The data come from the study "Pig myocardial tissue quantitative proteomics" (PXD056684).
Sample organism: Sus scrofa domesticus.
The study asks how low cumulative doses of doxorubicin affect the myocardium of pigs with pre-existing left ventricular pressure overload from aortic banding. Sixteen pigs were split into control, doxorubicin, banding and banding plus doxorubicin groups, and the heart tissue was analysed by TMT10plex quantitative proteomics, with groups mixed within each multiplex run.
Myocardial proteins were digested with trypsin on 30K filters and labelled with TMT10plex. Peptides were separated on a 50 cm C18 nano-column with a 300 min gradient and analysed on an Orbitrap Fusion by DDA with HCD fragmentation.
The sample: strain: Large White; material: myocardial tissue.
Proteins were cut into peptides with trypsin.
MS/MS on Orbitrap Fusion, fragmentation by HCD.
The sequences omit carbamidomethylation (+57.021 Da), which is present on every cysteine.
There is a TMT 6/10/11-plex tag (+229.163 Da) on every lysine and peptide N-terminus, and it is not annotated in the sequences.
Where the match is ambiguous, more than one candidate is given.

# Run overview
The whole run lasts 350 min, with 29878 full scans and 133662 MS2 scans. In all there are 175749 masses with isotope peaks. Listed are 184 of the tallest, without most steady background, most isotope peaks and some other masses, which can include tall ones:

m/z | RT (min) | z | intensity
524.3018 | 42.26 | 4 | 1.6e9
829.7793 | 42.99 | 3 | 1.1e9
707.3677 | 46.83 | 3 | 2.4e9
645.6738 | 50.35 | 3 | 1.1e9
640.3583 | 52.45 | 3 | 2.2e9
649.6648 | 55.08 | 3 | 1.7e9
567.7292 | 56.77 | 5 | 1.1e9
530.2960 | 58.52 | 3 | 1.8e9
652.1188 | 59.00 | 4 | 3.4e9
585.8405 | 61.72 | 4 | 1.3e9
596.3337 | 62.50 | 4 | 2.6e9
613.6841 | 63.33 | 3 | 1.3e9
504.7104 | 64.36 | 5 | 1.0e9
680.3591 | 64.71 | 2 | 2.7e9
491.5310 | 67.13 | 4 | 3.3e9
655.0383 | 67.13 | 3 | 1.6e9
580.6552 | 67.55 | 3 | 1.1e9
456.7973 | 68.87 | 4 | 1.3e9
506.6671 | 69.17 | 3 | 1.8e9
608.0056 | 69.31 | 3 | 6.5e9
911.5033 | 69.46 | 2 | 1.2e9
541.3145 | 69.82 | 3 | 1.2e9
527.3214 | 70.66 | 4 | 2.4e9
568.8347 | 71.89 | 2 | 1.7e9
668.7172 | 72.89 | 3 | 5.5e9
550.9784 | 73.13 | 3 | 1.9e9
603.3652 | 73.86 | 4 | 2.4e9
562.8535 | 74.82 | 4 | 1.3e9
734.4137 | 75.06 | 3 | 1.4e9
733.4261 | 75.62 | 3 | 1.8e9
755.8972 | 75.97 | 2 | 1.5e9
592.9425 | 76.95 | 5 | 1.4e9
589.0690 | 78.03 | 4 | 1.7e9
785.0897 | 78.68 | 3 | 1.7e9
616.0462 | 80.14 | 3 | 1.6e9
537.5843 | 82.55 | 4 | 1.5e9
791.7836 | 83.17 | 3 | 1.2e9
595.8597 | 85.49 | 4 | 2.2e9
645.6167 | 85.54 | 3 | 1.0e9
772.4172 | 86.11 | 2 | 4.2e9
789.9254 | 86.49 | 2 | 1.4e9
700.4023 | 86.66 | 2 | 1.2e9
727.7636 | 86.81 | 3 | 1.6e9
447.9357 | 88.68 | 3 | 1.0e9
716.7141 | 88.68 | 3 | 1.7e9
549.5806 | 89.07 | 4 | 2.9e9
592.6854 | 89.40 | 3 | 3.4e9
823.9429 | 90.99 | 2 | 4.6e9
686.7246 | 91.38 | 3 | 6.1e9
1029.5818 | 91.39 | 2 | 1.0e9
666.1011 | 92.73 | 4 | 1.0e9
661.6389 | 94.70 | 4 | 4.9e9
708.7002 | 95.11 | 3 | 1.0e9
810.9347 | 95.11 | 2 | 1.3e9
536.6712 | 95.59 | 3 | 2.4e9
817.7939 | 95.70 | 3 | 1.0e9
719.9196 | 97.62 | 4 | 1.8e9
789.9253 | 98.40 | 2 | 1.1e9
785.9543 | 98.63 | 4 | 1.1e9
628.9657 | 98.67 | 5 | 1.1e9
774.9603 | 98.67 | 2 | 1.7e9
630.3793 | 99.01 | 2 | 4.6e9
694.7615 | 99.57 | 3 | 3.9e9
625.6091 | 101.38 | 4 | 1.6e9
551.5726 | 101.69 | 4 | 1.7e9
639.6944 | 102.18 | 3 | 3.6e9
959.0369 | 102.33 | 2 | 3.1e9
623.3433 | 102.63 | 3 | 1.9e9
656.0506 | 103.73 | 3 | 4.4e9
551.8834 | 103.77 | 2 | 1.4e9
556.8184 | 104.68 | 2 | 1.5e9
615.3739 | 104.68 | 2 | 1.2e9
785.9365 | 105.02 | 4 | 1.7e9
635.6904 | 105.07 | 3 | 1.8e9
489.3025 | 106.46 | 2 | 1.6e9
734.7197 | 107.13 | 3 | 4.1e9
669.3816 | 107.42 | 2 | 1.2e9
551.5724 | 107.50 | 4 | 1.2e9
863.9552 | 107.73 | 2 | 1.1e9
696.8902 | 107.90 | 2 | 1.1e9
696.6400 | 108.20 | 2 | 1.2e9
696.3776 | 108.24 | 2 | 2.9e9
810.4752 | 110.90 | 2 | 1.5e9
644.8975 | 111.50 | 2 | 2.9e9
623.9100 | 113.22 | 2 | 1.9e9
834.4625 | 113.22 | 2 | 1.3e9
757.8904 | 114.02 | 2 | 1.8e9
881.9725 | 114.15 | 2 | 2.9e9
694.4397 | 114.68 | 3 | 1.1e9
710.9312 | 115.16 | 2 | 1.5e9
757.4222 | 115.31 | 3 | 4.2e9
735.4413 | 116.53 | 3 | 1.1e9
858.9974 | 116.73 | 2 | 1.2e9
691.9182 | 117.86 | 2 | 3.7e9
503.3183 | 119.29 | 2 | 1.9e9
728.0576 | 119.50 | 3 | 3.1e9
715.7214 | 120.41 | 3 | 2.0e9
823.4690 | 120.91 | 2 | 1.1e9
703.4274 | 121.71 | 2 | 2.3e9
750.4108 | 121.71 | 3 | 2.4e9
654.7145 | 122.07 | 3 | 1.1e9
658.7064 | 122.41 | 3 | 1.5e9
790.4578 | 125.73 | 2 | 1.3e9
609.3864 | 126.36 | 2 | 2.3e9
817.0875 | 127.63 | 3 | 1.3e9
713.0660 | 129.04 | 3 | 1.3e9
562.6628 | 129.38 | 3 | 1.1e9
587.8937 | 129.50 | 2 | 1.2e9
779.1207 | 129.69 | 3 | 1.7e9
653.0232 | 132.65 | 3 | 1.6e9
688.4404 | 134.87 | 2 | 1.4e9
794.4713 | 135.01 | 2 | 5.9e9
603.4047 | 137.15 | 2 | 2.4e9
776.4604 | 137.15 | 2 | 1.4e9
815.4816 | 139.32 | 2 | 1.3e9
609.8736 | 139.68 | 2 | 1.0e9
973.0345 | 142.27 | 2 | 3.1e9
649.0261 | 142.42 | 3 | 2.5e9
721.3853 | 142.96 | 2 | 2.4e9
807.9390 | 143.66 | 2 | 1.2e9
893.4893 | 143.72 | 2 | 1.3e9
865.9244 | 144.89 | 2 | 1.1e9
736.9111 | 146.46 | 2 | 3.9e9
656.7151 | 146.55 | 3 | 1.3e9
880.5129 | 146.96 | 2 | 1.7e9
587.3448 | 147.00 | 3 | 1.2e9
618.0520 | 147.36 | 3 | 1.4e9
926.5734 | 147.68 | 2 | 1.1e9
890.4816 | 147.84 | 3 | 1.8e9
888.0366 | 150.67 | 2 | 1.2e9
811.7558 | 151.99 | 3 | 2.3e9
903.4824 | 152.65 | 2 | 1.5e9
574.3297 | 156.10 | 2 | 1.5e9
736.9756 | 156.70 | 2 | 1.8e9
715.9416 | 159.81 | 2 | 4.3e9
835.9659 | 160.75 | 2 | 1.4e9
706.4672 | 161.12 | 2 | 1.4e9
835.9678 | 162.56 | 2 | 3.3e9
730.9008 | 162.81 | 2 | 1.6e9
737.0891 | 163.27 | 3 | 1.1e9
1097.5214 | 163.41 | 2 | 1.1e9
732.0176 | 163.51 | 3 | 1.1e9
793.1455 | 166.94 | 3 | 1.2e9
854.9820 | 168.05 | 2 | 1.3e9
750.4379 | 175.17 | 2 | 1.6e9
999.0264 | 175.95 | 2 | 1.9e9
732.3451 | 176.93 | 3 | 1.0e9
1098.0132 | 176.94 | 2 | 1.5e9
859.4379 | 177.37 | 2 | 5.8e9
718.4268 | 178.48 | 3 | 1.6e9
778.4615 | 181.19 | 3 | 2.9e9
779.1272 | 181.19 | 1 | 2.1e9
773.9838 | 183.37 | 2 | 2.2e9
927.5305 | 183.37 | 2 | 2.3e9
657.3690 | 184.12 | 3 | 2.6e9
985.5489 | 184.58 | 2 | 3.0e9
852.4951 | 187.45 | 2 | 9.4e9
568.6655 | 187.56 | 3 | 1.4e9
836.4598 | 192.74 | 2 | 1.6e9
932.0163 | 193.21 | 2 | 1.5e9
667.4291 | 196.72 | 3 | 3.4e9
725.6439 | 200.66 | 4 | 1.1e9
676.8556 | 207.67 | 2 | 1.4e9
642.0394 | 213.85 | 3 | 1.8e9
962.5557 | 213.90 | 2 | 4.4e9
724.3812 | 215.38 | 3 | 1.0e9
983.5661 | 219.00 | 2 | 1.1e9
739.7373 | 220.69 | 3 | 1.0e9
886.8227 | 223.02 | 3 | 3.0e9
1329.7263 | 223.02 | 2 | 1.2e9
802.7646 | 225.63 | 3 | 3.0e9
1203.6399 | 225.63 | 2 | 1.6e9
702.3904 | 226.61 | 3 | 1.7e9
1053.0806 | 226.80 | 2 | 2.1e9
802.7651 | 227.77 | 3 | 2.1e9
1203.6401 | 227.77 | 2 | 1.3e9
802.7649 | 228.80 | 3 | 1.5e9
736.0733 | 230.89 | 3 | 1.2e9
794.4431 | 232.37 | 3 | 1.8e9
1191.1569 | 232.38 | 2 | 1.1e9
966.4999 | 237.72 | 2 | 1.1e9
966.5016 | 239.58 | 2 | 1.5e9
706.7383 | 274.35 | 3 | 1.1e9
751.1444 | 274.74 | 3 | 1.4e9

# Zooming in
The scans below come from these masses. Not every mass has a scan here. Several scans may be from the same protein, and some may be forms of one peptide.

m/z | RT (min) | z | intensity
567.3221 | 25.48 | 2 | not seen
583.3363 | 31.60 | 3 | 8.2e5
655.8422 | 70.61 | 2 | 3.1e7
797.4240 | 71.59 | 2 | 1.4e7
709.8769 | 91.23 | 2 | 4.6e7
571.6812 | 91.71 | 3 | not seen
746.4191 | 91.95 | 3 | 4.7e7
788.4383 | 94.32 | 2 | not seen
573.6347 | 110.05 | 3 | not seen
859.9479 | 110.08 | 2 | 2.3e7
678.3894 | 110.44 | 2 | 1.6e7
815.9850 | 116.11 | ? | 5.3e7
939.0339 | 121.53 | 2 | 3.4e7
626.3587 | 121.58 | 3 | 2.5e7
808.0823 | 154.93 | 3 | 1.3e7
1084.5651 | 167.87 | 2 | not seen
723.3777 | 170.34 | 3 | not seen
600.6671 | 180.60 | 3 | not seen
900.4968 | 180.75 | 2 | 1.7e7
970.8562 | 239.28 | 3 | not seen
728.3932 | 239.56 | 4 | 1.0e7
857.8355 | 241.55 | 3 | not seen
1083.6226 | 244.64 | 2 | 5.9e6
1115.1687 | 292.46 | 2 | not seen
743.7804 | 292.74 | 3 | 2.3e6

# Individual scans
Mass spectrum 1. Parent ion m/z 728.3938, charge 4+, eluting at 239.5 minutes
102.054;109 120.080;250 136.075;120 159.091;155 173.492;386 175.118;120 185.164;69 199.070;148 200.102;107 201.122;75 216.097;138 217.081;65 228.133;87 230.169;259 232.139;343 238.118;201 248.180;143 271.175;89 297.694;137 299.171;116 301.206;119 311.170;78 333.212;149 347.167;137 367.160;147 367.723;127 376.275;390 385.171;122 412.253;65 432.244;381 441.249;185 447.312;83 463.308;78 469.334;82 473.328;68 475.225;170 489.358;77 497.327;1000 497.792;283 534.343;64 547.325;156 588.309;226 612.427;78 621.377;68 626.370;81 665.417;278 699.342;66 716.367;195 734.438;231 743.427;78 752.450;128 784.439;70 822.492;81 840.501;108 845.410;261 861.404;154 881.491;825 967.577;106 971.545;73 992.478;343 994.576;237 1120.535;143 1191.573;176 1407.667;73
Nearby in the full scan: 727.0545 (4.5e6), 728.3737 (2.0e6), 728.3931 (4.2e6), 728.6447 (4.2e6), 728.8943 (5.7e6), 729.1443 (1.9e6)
Annotation:
mz,ion
102.054,imm(E)
120.080,imm(F)
175.118,y1
199.070,SE-H2O internal
200.102,QA internal
201.122,LS internal
216.097,SQ internal
217.081,SE internal
228.133,AGV internal
230.169,cleaved tag
232.139,y2
238.118,y4++
299.171,VAAG internal
301.206,b1
347.167,y3
385.171,PASE internal
469.334,a3
475.225,y4
497.327,b3
588.309,y5
665.417,b5
699.342,y6-NH3
716.367,y6
734.438,b6-H2O
752.450,b6
845.410,y7
881.491,b7
992.478,y8
994.576,b8
1120.535,y9
1191.573,y10
Proposed peptide: APVPASELVAAGVLSQAQFEQLQDGR (confidence 99%)
From: Plectin (A0A480MMV1)

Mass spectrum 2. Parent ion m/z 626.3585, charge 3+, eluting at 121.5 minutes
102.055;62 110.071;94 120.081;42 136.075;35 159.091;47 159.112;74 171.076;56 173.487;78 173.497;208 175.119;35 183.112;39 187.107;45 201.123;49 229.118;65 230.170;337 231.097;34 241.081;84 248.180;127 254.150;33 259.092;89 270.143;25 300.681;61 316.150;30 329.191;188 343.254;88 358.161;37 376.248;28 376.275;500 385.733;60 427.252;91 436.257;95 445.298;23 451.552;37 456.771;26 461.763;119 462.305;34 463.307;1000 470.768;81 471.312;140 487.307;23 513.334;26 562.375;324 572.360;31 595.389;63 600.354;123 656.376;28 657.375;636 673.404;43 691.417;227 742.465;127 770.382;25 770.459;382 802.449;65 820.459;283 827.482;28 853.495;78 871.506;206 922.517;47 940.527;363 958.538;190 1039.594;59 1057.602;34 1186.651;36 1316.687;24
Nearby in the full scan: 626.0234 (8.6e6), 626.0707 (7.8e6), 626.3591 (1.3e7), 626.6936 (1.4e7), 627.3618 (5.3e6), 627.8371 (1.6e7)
Annotation:
mz,ion
102.055,imm(E)
159.112,SV-CO internal
187.107,SV internal
201.123,VE-CO internal
229.118,VE internal
230.170,cleaved tag
231.097,EE-CO internal
241.081,EE-H2O internal
259.092,EE internal
316.150,SVE internal
343.254,b1
358.161,VEE internal
376.275,y1
445.298,y2-H2O
463.307,y2
471.312,b2
562.375,y3
572.360,a3
600.354,b3
657.375,b4
673.404,y4-H2O
691.417,y4
742.465,a5
770.459,b5
802.449,y5-H2O
820.459,y5
853.495,b6-H2O
871.506,b6
940.527,b7-H2O
958.538,b7
1039.594,b8-H2O
1057.602,b8
1186.651,b9
Proposed peptide: LQEGLTSVEEVSK (confidence 99%)
From: Plectin (A0A480MMV1)

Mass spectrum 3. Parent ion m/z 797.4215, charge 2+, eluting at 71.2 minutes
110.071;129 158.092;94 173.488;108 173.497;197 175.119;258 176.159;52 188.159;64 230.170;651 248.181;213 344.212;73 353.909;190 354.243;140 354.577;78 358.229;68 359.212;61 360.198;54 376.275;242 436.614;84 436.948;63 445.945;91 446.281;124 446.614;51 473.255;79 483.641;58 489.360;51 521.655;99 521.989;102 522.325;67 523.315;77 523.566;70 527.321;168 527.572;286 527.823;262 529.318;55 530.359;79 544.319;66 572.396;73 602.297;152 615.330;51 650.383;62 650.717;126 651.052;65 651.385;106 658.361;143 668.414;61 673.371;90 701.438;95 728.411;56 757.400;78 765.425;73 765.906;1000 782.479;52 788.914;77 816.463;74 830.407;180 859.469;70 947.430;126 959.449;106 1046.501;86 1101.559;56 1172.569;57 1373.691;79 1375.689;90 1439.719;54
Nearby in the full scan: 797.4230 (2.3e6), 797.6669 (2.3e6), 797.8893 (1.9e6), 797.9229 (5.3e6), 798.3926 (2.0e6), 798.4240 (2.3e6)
Annotation:
mz,ion
158.092,y1-NH3
175.119,y1
230.170,cleaved tag
358.229,b1
615.330,b3
728.411,b4
788.914,p-NH3++
Proposed peptide: QQELYSELQAR (confidence 70%); else QDEASSEEIK (confidence 5%)
More than one peptide fits the precursor and some of the fragments.
From: Plectin (A0A480MMV1), if the peptide is right

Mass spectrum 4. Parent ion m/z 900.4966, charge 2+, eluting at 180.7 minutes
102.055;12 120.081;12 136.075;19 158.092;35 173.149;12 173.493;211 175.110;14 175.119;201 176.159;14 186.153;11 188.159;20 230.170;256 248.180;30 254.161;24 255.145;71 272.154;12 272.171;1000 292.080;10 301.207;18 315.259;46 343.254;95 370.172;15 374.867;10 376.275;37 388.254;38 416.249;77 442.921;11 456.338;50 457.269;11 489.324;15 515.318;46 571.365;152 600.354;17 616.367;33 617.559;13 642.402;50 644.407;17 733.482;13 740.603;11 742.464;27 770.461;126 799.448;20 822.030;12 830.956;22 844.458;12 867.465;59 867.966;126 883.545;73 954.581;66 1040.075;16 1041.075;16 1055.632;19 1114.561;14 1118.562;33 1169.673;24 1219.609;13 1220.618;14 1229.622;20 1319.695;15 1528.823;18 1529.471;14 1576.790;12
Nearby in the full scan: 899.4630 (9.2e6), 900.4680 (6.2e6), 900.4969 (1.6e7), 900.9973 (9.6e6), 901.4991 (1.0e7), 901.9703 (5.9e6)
Annotation:
mz,ion
158.092,y1-NH3
175.119,y1
230.170,cleaved tag
254.161,y2-H2O
255.145,y2-NH3
272.171,y2
315.259,a1
343.254,b1
370.172,y3-NH3
456.338,b2
571.365,b3
642.402,b4
742.464,a5
770.461,b5
883.545,b6
954.581,b7
1055.632,b8
1169.673,b10
1229.622,y12
1528.823,b13
Proposed peptide: LLDAQLATGGIMDPR (confidence 99%)
From: Plectin (A0A480MMV1)

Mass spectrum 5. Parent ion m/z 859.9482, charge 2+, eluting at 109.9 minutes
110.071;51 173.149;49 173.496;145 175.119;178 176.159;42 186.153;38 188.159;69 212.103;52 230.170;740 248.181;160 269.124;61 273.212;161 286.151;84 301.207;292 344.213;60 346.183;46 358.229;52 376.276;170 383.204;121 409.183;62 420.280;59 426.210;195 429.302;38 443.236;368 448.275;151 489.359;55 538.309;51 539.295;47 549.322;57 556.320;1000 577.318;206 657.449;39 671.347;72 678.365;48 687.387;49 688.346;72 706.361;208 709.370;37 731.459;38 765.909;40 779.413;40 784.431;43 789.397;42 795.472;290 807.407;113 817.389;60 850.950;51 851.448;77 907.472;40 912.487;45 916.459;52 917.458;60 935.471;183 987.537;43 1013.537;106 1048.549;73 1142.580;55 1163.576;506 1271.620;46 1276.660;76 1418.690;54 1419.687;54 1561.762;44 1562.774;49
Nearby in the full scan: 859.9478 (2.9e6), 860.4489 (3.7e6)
Annotation:
mz,ion
175.119,y1
212.103,PGG internal
230.170,cleaved tag
269.124,PGGG internal
273.212,a1
301.207,b1
346.183,y4
420.280,a2
426.210,y5-NH3
443.236,y5
448.275,b2
539.295,y6-NH3
549.322,a3
556.320,y6
577.318,b3
671.347,y7
678.365,a4
688.346,b4-H2O
706.361,b4
779.413,a5
784.431,y8
789.397,b5-H2O
807.407,b5
850.950,p-H2O++
851.448,p-H2O++ isotope
907.472,a6
912.487,y9
917.458,b6-H2O
935.471,b6
1013.537,y10
1048.549,b7
1142.580,y11
1163.576,b8
1271.620,y12
1276.660,b9
1418.690,y13
1419.687,y13 isotope
Proposed peptide: AFEETQIDIPGGGR (confidence 99%)
From: Plectin (A0A480MMV1)

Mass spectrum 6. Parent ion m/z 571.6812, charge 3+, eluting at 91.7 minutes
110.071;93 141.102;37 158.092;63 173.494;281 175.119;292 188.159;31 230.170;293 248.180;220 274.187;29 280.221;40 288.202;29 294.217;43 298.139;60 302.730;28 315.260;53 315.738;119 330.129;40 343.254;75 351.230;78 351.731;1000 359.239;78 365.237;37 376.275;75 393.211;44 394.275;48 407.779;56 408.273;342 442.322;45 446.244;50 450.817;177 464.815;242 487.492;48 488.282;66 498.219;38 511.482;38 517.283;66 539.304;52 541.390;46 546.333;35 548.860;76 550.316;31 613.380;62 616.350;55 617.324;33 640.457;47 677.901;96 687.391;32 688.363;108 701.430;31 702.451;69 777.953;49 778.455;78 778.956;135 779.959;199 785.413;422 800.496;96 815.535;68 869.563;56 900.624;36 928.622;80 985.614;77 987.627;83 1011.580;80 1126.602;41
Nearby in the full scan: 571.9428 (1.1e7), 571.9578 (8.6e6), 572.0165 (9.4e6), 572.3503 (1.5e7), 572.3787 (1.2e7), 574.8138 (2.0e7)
Annotation:
mz,ion
158.092,y1-NH3
175.119,y1
230.170,cleaved tag
288.202,y2
294.217,b1++
298.139,PAE internal
330.129,AEE internal
351.731,b2++
359.239,y3
393.211,y7++
408.273,b3++
464.815,b4++
488.282,y4
498.219,PAEEA internal
548.860,b6++
613.380,b7++
617.324,y5
677.901,b8++
688.363,y6
702.451,b2
785.413,y7
815.535,b3
900.624,a4
928.622,b4
1011.580,y9
1126.602,y10
Proposed peptide: KDLIPAEEALR (confidence 99%)
From: Plectin (A0A480MMV1)

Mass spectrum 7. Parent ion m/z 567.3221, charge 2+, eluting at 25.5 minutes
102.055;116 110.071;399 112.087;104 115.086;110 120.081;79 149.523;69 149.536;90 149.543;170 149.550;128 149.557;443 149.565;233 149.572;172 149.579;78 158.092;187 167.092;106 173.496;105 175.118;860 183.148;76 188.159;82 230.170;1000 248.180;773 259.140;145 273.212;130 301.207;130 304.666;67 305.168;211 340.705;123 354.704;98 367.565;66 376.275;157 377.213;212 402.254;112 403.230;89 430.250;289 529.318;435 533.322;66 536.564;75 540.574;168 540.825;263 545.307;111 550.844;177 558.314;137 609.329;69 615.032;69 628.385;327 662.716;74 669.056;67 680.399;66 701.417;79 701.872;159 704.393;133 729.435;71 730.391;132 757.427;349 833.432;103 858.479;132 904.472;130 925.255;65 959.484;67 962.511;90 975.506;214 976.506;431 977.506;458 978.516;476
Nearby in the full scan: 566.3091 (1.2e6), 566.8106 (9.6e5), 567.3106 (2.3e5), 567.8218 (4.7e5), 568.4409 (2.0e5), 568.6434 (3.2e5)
Annotation:
mz,ion
102.055,imm(E)
112.087,imm(R-NH3)
158.092,y1-NH3
175.118,y1
230.170,cleaved tag
259.140,y2-NH3
273.212,a1
301.207,b1
377.213,y3
402.254,a2
430.250,b2
529.318,b3
558.314,p-H2O++
628.385,b4
704.393,y6
729.435,a5
757.427,b5
833.432,y7
858.479,b6
Proposed peptide: AEVVETTR (confidence 99%)
From: Plectin (A0A480MMV1)

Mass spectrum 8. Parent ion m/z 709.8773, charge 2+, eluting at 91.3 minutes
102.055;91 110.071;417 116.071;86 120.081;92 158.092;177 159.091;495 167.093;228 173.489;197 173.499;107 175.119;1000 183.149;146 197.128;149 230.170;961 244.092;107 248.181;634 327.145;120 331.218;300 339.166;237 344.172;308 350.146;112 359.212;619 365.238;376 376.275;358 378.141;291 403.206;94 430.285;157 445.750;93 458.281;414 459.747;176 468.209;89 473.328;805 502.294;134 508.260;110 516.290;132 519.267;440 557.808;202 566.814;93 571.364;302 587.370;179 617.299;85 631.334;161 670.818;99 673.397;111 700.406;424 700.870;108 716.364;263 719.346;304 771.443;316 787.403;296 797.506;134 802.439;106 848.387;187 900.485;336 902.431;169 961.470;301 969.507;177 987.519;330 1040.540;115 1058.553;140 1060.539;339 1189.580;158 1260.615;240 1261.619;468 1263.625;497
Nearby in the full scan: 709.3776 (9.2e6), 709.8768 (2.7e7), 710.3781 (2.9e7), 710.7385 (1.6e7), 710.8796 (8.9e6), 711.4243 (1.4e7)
Annotation:
mz,ion
102.055,imm(E)
158.092,y1-NH3
159.091,imm(W)
175.119,y1
230.170,cleaved tag
331.218,a1
344.172,y2-NH3
359.212,b1
430.285,a2
458.281,b2
519.267,y4
571.364,b3
700.406,b4
700.870,p-H2O++
719.346,y6
771.443,b5
848.387,y7
900.485,b6
961.470,y8
969.507,b7-H2O
987.519,b7
1040.540,b8-H2O
1058.553,b8
1060.539,y9
Proposed peptide: EVLEAESAWR (confidence 99%)
From: Plectin (A0A480MMV1)

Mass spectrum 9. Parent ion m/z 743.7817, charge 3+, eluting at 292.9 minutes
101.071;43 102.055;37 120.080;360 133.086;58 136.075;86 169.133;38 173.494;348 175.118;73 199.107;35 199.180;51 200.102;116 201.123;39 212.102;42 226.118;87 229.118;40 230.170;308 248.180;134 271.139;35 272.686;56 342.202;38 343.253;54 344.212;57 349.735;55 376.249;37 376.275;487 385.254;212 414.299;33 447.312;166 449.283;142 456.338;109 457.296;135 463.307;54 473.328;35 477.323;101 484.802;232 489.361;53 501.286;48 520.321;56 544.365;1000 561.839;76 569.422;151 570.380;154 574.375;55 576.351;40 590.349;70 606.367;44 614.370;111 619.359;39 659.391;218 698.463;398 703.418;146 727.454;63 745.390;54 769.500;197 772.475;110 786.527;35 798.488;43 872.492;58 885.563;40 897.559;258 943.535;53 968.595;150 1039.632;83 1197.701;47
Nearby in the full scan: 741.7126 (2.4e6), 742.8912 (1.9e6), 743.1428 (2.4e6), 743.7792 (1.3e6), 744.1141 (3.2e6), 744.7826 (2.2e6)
Annotation:
mz,ion
101.071,imm(Q)
102.055,imm(E)
120.080,imm(F)
200.102,AQ internal
201.123,LD-CO internal
229.118,LD internal
230.170,cleaved tag
271.139,AQA internal
272.686,y3++
342.202,LLD internal
343.253,b1
376.275,y1
447.312,y2
456.338,b2
544.365,y3
569.422,b3
659.391,y4
698.463,b4
769.500,b5
772.475,y5
885.563,y6
897.559,b6
968.595,b7
1039.632,b8
1197.701,b10
Proposed peptide: LLLEAQAATGFLLDPAK (confidence 99%)
From: Plectin (A0A480MMV1)

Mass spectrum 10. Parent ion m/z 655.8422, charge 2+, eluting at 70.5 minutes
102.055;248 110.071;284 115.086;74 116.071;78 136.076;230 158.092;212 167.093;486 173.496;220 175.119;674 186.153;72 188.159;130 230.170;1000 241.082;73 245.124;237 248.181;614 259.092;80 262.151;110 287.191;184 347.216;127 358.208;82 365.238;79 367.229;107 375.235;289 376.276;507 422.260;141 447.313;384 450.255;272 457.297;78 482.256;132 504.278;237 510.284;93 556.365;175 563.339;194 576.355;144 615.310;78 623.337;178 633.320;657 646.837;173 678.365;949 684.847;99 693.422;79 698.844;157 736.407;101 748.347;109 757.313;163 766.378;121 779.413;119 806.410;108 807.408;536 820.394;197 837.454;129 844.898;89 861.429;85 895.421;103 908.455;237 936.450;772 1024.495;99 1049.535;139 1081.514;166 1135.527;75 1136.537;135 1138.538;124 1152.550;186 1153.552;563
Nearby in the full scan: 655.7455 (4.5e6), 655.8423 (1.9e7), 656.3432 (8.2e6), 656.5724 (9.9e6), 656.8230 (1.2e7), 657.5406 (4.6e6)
Annotation:
mz,ion
102.055,imm(E)
136.076,imm(Y)
158.092,y1-NH3
175.119,y1
230.170,cleaved tag
241.082,EE-H2O internal
245.124,y2-NH3
259.092,EE internal
262.151,y2
287.191,b1
358.208,y3-NH3
375.235,y3
422.260,a2
450.255,b2
504.278,y4
563.339,b3
615.310,y5-H2O
633.320,y5
646.837,p-H2O++
678.365,b4
748.347,y6
779.413,a5
807.408,b5
861.429,y7
908.455,a6
936.450,b6
1024.495,y8
1049.535,b7
Proposed peptide: GYLDEELSR (confidence 99%)
From: Plectin (A0A480MMV1)

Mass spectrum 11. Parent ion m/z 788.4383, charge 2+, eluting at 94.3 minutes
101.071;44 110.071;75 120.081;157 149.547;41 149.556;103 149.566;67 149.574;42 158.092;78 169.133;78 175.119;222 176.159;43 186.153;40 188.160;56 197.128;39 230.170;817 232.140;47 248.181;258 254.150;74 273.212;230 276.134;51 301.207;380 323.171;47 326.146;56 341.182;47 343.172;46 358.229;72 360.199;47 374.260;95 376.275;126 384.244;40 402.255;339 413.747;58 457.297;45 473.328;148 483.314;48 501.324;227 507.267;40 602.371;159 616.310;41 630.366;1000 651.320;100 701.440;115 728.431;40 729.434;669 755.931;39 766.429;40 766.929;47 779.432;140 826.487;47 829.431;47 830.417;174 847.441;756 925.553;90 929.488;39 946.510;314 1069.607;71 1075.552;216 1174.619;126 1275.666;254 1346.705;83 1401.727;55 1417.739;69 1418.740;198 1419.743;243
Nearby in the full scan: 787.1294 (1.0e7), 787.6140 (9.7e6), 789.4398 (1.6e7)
Annotation:
mz,ion
101.071,imm(Q)
120.081,imm(F)
158.092,y1-NH3
169.133,VP-CO internal
175.119,y1
197.128,VP internal
230.170,cleaved tag
232.140,y2
254.150,PVG internal
273.212,a1
276.134,FQ internal
301.207,b1
341.182,PVGS internal
343.172,y3-NH3
360.199,y3
374.260,a2
384.244,b2-H2O
402.255,b2
473.328,a3
483.314,b3-H2O
501.324,b3
507.267,y4
602.371,a4
616.310,PVGSFQ internal
630.366,b4
651.320,y6
701.440,a5
729.434,b5
779.432,p-H2O++
826.487,b6
829.431,y8-H2O
830.417,y8-NH3
847.441,y8
925.553,b7
929.488,y9-NH3
946.510,y9
1069.607,b9
1075.552,y10
1174.619,y11
1275.666,y12
Proposed peptide: ATVEVPVGSFQGR (confidence 99%)
From: Plectin (A0A480MMV1)

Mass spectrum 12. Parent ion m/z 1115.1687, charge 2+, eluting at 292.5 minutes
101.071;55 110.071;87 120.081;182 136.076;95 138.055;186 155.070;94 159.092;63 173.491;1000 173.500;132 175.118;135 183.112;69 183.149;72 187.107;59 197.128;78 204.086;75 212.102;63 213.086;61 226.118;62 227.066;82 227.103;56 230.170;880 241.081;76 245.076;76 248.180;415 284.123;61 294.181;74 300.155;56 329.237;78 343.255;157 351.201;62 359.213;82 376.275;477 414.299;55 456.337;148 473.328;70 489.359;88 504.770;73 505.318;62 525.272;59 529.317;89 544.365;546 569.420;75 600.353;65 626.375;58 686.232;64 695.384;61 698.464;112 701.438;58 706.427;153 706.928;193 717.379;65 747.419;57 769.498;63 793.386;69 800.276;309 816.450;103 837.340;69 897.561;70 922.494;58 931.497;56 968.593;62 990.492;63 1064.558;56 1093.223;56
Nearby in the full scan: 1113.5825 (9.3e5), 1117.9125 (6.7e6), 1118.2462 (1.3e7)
The same neutral mass as scan 9, at another charge and at about the same time. Recurring here: scan 9's b2, b3, b4, b5, b6, b7, y1 and y3.
Annotation:
mz,ion
101.071,imm(Q)
120.081,imm(F)
230.170,cleaved tag
284.123,DPA internal
343.255,b1
376.275,y1
456.337,b2
544.365,y3
569.420,b3
698.464,b4
769.498,b5
897.561,b6
968.593,b7
Proposed peptide: LLLEAQAATGFLLDPAK (confidence 99%)
From: Plectin (A0A480MMV1)

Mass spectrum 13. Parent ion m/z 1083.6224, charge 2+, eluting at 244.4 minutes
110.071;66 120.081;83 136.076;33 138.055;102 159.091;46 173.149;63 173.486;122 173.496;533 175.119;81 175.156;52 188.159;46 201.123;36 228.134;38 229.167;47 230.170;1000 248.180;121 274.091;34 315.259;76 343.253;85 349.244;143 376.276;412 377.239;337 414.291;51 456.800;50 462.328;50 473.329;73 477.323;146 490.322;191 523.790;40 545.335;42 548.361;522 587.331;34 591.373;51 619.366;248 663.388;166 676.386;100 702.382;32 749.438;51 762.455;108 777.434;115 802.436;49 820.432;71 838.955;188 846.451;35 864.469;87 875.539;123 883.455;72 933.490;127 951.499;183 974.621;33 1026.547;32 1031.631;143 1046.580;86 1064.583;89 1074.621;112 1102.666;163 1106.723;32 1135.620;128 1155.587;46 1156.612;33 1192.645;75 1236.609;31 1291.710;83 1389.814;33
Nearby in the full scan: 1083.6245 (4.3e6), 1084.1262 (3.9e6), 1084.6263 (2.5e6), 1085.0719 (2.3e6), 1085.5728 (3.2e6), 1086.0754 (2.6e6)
Annotation:
mz,ion
120.081,imm(F)
201.123,SI internal
228.134,AGV internal
230.170,cleaved tag
349.244,a1
376.276,y1
377.239,b1
462.328,a2
477.323,y2
490.322,b2
548.361,y3
591.373,a3
619.366,b3
663.388,y4
676.386,b4
749.438,a5
762.455,y5
777.434,b5
846.451,b6-H2O
864.469,b6
875.539,y6
933.490,b7-H2O
951.499,b7
1031.631,y8
1046.580,b8-H2O
1064.583,b8
1074.621,p-H2O++
1102.666,y9
1135.620,b9
1192.645,b10
1291.710,b11
1389.814,y12
Proposed peptide: FLEGTSSIAGVLVDATK (confidence 99%)
From: Plectin (A0A480MMV1)

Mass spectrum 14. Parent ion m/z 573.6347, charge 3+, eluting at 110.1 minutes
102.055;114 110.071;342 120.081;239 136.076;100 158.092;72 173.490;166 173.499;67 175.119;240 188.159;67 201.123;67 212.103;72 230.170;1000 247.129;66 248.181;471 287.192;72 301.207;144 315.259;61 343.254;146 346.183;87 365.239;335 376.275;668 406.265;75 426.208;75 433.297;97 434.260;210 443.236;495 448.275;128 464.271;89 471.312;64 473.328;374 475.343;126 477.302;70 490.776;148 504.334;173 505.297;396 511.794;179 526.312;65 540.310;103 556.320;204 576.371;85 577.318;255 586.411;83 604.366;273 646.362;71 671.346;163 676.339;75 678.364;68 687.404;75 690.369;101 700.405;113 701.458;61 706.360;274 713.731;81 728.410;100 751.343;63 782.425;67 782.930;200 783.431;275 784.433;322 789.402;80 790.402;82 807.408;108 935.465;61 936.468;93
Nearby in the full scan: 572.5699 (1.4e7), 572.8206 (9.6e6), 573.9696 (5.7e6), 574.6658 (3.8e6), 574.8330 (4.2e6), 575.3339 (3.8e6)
Same neutral mass as scan 5, at another charge and at about the same time. Recurring here: that scan's b5, b6, y1, y4, y5, y6, y7 and y8.
Annotation:
mz,ion
102.055,imm(E)
120.081,imm(F)
158.092,y1-NH3
175.119,y1
212.103,PGG internal
230.170,cleaved tag
301.207,b1
346.183,y4
426.208,y5-NH3
443.236,y5
448.275,b2
556.320,y6
577.318,b3
671.346,y7
678.364,a4
706.360,b4
784.433,y8
789.402,b5-H2O
790.402,b5-H2O isotope
807.408,b5
935.465,b6
Proposed peptide: AFEETQIDIPGGGR (confidence 99%)
From: Plectin (A0A480MMV1)

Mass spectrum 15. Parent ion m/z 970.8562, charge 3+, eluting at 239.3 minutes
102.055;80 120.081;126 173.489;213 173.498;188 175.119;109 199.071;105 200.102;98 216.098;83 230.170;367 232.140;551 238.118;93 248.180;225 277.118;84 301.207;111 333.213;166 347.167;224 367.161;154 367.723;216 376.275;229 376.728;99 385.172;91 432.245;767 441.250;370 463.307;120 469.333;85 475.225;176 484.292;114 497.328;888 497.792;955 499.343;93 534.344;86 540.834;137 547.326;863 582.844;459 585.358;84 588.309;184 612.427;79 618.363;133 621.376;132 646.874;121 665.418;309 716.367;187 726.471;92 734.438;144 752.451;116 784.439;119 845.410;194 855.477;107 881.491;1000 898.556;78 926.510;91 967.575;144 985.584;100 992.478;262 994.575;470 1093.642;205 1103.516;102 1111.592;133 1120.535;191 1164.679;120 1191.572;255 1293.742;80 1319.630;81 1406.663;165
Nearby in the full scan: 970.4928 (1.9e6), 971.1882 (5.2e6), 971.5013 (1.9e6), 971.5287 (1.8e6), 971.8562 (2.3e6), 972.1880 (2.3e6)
Same neutral mass as scan 1, in a different charge state and at about the same time. Shared peaks include that scan's y4, y4++, y5, y6, y7, y8, y9 and y10.
Annotation:
mz,ion
102.055,imm(E)
120.081,imm(F)
175.119,y1
200.102,QA internal
216.098,SQ internal
230.170,cleaved tag
232.140,y2
238.118,y4++
277.118,FE internal
301.207,b1
347.167,y3
385.172,PASE internal
469.333,a3
475.225,y4
497.328,b3
588.309,y5
665.418,b5
716.367,y6
734.438,b6-H2O
752.451,b6
845.410,y7
881.491,b7
992.478,y8
994.575,b8
1093.642,b9
1103.516,y9-NH3
1120.535,y9
1164.679,b10
1191.572,y10
1319.630,y11
1406.663,y12
Proposed peptide: APVPASELVAAGVLSQAQFEQLQDGR (confidence 99%)
From: Plectin (A0A480MMV1)

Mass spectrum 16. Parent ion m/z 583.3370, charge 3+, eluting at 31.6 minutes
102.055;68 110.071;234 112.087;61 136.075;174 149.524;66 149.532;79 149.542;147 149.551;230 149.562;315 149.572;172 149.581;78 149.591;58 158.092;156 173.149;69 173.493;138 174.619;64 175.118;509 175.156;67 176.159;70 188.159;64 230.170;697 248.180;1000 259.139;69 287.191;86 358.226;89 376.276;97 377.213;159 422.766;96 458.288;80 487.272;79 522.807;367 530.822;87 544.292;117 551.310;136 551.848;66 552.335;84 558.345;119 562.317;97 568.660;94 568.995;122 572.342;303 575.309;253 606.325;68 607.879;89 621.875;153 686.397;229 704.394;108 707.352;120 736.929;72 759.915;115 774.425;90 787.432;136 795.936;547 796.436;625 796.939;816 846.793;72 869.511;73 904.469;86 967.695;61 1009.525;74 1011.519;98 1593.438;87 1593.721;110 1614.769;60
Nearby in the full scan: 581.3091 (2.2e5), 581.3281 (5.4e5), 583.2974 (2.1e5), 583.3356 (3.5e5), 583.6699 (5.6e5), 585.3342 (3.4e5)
Compared with scan 7, the neutral mass is about 614.36 Da heavier. The peaks in common include that scan's y1, y3 and y6.
Annotation:
mz,ion
102.055,imm(E)
112.087,imm(R-NH3)
158.092,y1-NH3
175.118,y1
230.170,cleaved tag
259.139,y2-NH3
287.191,b1
358.226,b2
377.213,y3
422.766,b4++
458.288,b5++
487.272,b3
522.807,b6++
558.345,AEK internal
572.342,b7++
621.875,b8++
686.397,b9++
704.394,y6
736.929,b10++
904.469,y8
Proposed peptide: GAEKAEVVETTR (confidence 99%)
From: Plectin (A0A480MMV1)

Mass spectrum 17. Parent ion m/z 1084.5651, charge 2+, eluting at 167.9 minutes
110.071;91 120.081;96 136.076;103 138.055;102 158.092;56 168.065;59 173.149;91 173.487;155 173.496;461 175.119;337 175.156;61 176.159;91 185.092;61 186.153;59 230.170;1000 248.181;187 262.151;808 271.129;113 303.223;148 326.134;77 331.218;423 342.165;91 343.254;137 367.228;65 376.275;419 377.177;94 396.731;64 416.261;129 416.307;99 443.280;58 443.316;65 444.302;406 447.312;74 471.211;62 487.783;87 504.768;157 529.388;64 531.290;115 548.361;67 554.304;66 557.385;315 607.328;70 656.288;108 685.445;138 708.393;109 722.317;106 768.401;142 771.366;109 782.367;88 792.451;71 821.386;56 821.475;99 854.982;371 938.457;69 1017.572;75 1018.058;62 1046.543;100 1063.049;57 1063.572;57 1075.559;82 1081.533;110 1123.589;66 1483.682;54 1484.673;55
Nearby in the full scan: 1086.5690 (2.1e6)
Annotation:
mz,ion
136.076,imm(Y)
158.092,y1-NH3
175.119,y1
230.170,cleaved tag
262.151,y2
303.223,a1
331.218,b1
377.177,y3
416.307,a2
444.302,b2
529.388,a3
557.385,b3
685.445,b4
782.367,y6
938.457,y8
1046.543,b8
1075.559,p-H2O++
1483.682,y14
1484.673,y14 isotope
Proposed peptide: TLLQGSGCLAGVYLEDSR (confidence 99%)
From: Plectin (A0A480MMV1)

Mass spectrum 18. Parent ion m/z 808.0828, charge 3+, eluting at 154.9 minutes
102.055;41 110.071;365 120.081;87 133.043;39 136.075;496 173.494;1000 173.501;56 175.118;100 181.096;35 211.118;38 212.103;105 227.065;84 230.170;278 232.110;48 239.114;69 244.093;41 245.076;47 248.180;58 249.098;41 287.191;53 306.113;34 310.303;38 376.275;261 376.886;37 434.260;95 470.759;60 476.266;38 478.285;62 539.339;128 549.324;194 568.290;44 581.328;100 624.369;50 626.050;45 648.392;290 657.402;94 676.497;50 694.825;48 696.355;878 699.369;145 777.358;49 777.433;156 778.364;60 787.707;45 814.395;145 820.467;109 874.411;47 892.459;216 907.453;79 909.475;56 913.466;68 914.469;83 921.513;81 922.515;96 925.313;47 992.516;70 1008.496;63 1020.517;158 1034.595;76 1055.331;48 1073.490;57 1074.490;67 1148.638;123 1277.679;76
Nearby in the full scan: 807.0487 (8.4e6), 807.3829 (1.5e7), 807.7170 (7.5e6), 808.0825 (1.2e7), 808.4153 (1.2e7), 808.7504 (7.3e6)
Annotation:
mz,ion
102.055,imm(E)
110.071,imm(H)
120.081,imm(F)
136.075,imm(Y)
175.118,y1
230.170,cleaved tag
287.191,b1
434.260,b2
581.328,b3
657.402,y6
694.825,b10++
696.355,b4
699.369,y12-NH3++
820.467,y7
874.411,b13-H2O++
907.453,b6
921.513,y8
1008.496,b7
1034.595,y9
1148.638,y10
1277.679,y11
Proposed peptide: GFFDPNTHENLTYGQLLAR (confidence 99%)
From: Plectin (A0A480MMV1)
Likely also present: FTAVEDQYYCVDCYK, 3+, precursor 807.05. Ions: y1 376.275, b2 478.285, y2 539.339, b3 549.324, b4 648.392, b5 777.433, y4 814.395, b6 892.459, y5 913.466, b7 1020.517, y6 1073.490

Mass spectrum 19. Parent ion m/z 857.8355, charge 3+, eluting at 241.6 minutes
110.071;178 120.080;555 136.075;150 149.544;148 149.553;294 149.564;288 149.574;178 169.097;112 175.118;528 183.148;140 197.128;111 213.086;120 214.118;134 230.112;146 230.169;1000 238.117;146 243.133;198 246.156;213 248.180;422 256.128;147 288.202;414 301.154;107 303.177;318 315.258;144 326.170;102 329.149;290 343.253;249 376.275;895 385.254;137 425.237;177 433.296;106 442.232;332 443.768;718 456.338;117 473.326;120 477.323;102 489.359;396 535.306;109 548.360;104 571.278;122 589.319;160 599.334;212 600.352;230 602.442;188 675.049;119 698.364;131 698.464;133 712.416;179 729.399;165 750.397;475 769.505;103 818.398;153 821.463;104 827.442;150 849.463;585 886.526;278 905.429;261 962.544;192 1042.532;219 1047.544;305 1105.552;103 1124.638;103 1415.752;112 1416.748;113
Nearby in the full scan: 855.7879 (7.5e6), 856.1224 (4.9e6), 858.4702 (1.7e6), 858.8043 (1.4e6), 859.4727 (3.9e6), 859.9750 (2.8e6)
Relative to scan 9, this peptide measures about 342.16 Da heavier. Shared peaks include that scan's b1, b2, b4 and b5. Moved by the same mass, divided by the ion's charge: that scan's y3 to 886.526 (y6 here), y3++ to 443.768 (y6++ here).
Annotation:
mz,ion
120.080,imm(F)
175.118,y1
230.169,cleaved tag
315.258,a1
343.253,b1
443.768,y6++
456.338,b2
698.464,b4
769.505,b5
886.526,y6
Proposed peptide: LLLEAQAATGFLLDPAKGER (confidence 90%)
From: Plectin (A0A480MMV1)

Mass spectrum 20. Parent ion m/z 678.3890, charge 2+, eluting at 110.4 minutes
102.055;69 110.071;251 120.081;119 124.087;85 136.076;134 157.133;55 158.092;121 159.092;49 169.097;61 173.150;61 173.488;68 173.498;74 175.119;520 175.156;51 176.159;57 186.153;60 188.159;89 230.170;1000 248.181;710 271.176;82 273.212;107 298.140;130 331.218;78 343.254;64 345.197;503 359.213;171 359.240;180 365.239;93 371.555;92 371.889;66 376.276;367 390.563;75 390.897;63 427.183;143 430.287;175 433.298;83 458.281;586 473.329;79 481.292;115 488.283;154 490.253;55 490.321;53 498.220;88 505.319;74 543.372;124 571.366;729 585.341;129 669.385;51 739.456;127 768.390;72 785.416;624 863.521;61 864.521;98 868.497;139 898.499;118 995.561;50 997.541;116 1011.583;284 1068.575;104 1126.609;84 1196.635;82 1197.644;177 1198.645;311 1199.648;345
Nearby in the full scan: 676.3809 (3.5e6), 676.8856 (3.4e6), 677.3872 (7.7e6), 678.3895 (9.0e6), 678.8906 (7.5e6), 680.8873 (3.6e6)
Against scan 6, the neutral mass is about 357.26 Da lighter. Shared peaks include scan 6's y1, y3, y4, y7 and y9. Shifted by that mass: that scan's b2 to 345.197 (b1 here), b3 to 458.281 (b2 here), b4 to 571.366 (b3 here).
Annotation:
mz,ion
102.055,imm(E)
158.092,y1-NH3
169.097,PA internal
175.119,y1
230.170,cleaved tag
271.176,y2-NH3
298.140,PAE internal
345.197,b1
359.240,y3
427.183,PAEE internal
430.287,a2
458.281,b2
488.283,y4
498.220,PAEEA internal
543.372,a3
571.366,b3
669.385,p-H2O++
739.456,b5
768.390,y7-NH3
785.416,y7
868.497,b6
898.499,y8
997.541,b7
1011.583,y9
1068.575,b8
Proposed peptide: DLIPAEEALR (confidence 99%)
From: Plectin (A0A480MMV1)

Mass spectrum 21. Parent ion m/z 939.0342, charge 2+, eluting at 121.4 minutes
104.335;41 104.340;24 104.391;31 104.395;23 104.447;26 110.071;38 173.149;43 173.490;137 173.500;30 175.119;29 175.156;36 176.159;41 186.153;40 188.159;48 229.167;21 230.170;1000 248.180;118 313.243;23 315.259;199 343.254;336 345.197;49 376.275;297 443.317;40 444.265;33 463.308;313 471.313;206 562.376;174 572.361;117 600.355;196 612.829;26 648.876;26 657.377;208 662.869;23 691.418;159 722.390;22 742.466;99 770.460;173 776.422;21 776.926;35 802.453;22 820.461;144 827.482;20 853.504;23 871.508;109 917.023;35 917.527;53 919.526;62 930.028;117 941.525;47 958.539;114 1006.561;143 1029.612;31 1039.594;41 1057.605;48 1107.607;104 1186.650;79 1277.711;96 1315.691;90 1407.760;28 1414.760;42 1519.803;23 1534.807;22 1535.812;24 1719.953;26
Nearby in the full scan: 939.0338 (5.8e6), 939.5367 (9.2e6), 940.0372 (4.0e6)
The same neutral mass as scan 2, at another charge and at about the same time. Shared peaks include that scan's b7, b8, b9, y1, y2, y3, y4 and y5.
Annotation:
mz,ion
230.170,cleaved tag
315.259,a1
343.254,b1
376.275,y1
443.317,a2
463.308,y2
471.313,b2
562.376,y3
572.361,a3
600.355,b3
657.377,b4
691.418,y4
742.466,a5
770.460,b5
802.453,y5-H2O
820.461,y5
853.504,b6-H2O
871.508,b6
919.526,y6
930.028,p-H2O++
958.539,b7
1006.561,y7
1029.612,a8
1039.594,b8-H2O
1057.605,b8
1107.607,y8
1186.650,b9
1277.711,y10
1315.691,b10
1414.760,b11
1534.807,y12
1535.812,y12 isotope
Proposed peptide: LQEGLTSVEEVSK (confidence 99%)
From: Plectin (A0A480MMV1)

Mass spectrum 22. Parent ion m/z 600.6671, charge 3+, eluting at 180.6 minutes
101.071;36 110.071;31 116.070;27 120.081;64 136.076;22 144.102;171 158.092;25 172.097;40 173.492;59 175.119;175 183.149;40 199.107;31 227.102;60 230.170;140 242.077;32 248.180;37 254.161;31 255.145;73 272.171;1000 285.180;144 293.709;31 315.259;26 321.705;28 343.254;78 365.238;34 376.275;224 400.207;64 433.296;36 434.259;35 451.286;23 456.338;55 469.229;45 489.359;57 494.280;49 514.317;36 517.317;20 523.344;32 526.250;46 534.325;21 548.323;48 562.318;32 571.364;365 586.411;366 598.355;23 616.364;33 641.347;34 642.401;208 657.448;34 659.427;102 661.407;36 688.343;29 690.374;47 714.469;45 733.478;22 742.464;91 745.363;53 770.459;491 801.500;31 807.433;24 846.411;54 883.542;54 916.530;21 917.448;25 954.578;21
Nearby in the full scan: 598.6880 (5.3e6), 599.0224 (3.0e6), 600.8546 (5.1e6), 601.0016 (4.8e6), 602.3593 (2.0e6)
Same neutral mass as scan 4, at another charge and at about the same time. The peaks in common include scan 4's b2, b3, b4, b5, b6, b7, y1 and y2.
Annotation:
mz,ion
101.071,imm(Q)
158.092,y1-NH3
175.119,y1
230.170,cleaved tag
254.161,y2-H2O
255.145,y2-NH3
272.171,y2
315.259,a1
343.254,b1
456.338,b2
571.364,b3
642.401,b4
688.343,y6
742.464,a5
745.363,y7
770.459,b5
846.411,y8
883.542,b6
917.448,y9
954.578,b7
Proposed peptide: LLDAQLATGGIMDPR (confidence 99%)
From: Plectin (A0A480MMV1)

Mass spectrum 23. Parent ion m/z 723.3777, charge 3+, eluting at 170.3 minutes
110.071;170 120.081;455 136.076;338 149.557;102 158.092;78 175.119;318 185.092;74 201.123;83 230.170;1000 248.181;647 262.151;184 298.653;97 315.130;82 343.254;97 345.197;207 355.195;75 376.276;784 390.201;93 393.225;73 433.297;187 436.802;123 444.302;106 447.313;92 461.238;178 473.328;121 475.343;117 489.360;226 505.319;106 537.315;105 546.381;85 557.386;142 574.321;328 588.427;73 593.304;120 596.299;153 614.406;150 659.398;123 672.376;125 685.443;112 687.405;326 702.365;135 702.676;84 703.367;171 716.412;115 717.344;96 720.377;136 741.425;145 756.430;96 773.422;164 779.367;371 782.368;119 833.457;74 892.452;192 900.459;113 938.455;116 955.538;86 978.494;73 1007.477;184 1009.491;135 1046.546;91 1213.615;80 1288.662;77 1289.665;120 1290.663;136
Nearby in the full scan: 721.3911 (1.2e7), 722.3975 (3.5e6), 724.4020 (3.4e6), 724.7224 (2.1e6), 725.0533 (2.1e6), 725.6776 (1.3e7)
The same neutral mass as scan 17, at another charge, but 2 min later. The peaks in common include scan 17's b2, b3, b4, b8, y1, y2, y6 and y8.
Annotation:
mz,ion
136.076,imm(Y)
158.092,y1-NH3
175.119,y1
230.170,cleaved tag
262.151,y2
444.302,b2
557.386,b3
685.443,b4
782.368,y6
938.455,y8
1009.491,y9
1046.546,b8
Proposed peptide: TLLQGSGCLAGVYLEDSR (confidence 98%)
From: Plectin (A0A480MMV1)

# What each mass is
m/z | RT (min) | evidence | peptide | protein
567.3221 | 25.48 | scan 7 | AEVVETTR | Plectin (A0A480MMV1)
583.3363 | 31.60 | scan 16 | GAEKAEVVETTR | Plectin (A0A480MMV1)
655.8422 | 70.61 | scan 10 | GYLDEELSR | Plectin (A0A480MMV1)
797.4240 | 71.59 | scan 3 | QQELYSELQAR (uncertain) | Plectin (A0A480MMV1), if the peptide is right
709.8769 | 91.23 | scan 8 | EVLEAESAWR | Plectin (A0A480MMV1)
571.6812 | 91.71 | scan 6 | KDLIPAEEALR | Plectin (A0A480MMV1)
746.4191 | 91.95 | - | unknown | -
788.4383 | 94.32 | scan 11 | ATVEVPVGSFQGR | Plectin (A0A480MMV1)
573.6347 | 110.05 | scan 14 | AFEETQIDIPGGGR | Plectin (A0A480MMV1)
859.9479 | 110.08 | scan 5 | AFEETQIDIPGGGR | Plectin (A0A480MMV1)
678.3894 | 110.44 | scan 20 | DLIPAEEALR | Plectin (A0A480MMV1)
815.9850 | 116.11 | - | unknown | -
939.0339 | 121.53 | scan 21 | LQEGLTSVEEVSK | Plectin (A0A480MMV1)
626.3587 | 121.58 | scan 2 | LQEGLTSVEEVSK | Plectin (A0A480MMV1)
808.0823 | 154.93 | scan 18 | GFFDPNTHENLTYGQLLAR | Plectin (A0A480MMV1)
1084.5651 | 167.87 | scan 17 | TLLQGSGCLAGVYLEDSR | Plectin (A0A480MMV1)
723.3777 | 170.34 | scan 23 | TLLQGSGCLAGVYLEDSR | Plectin (A0A480MMV1)
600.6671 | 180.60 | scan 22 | LLDAQLATGGIMDPR | Plectin (A0A480MMV1)
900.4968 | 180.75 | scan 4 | LLDAQLATGGIMDPR | Plectin (A0A480MMV1)
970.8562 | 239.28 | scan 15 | APVPASELVAAGVLSQAQFEQLQDGR | Plectin (A0A480MMV1)
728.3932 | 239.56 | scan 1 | APVPASELVAAGVLSQAQFEQLQDGR | Plectin (A0A480MMV1)
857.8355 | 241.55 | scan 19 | LLLEAQAATGFLLDPAKGER | Plectin (A0A480MMV1)
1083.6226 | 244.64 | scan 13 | FLEGTSSIAGVLVDATK | Plectin (A0A480MMV1)
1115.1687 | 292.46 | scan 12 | LLLEAQAATGFLLDPAK | Plectin (A0A480MMV1)
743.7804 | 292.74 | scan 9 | LLLEAQAATGFLLDPAK | Plectin (A0A480MMV1)

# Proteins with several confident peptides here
- Scans 1, 2, 4, 5, 6, 7, 8, 9, 10, 11, 12, 13, 14, 15, 16, 17, 18, 19, 20, 21, 22 and 23: 16 peptides of Plectin (A0A480MMV1). These scans cover residues 3248-3260, 3321-3346, 3360-3377, 3503-3511, 3522-3540, 3556-3567, 3577-3590, 3686-3695, 3733-3752, 3799-3824, 3922-3934 and 3939-3955 of its 4558 residues. Scan 3 may belong here too.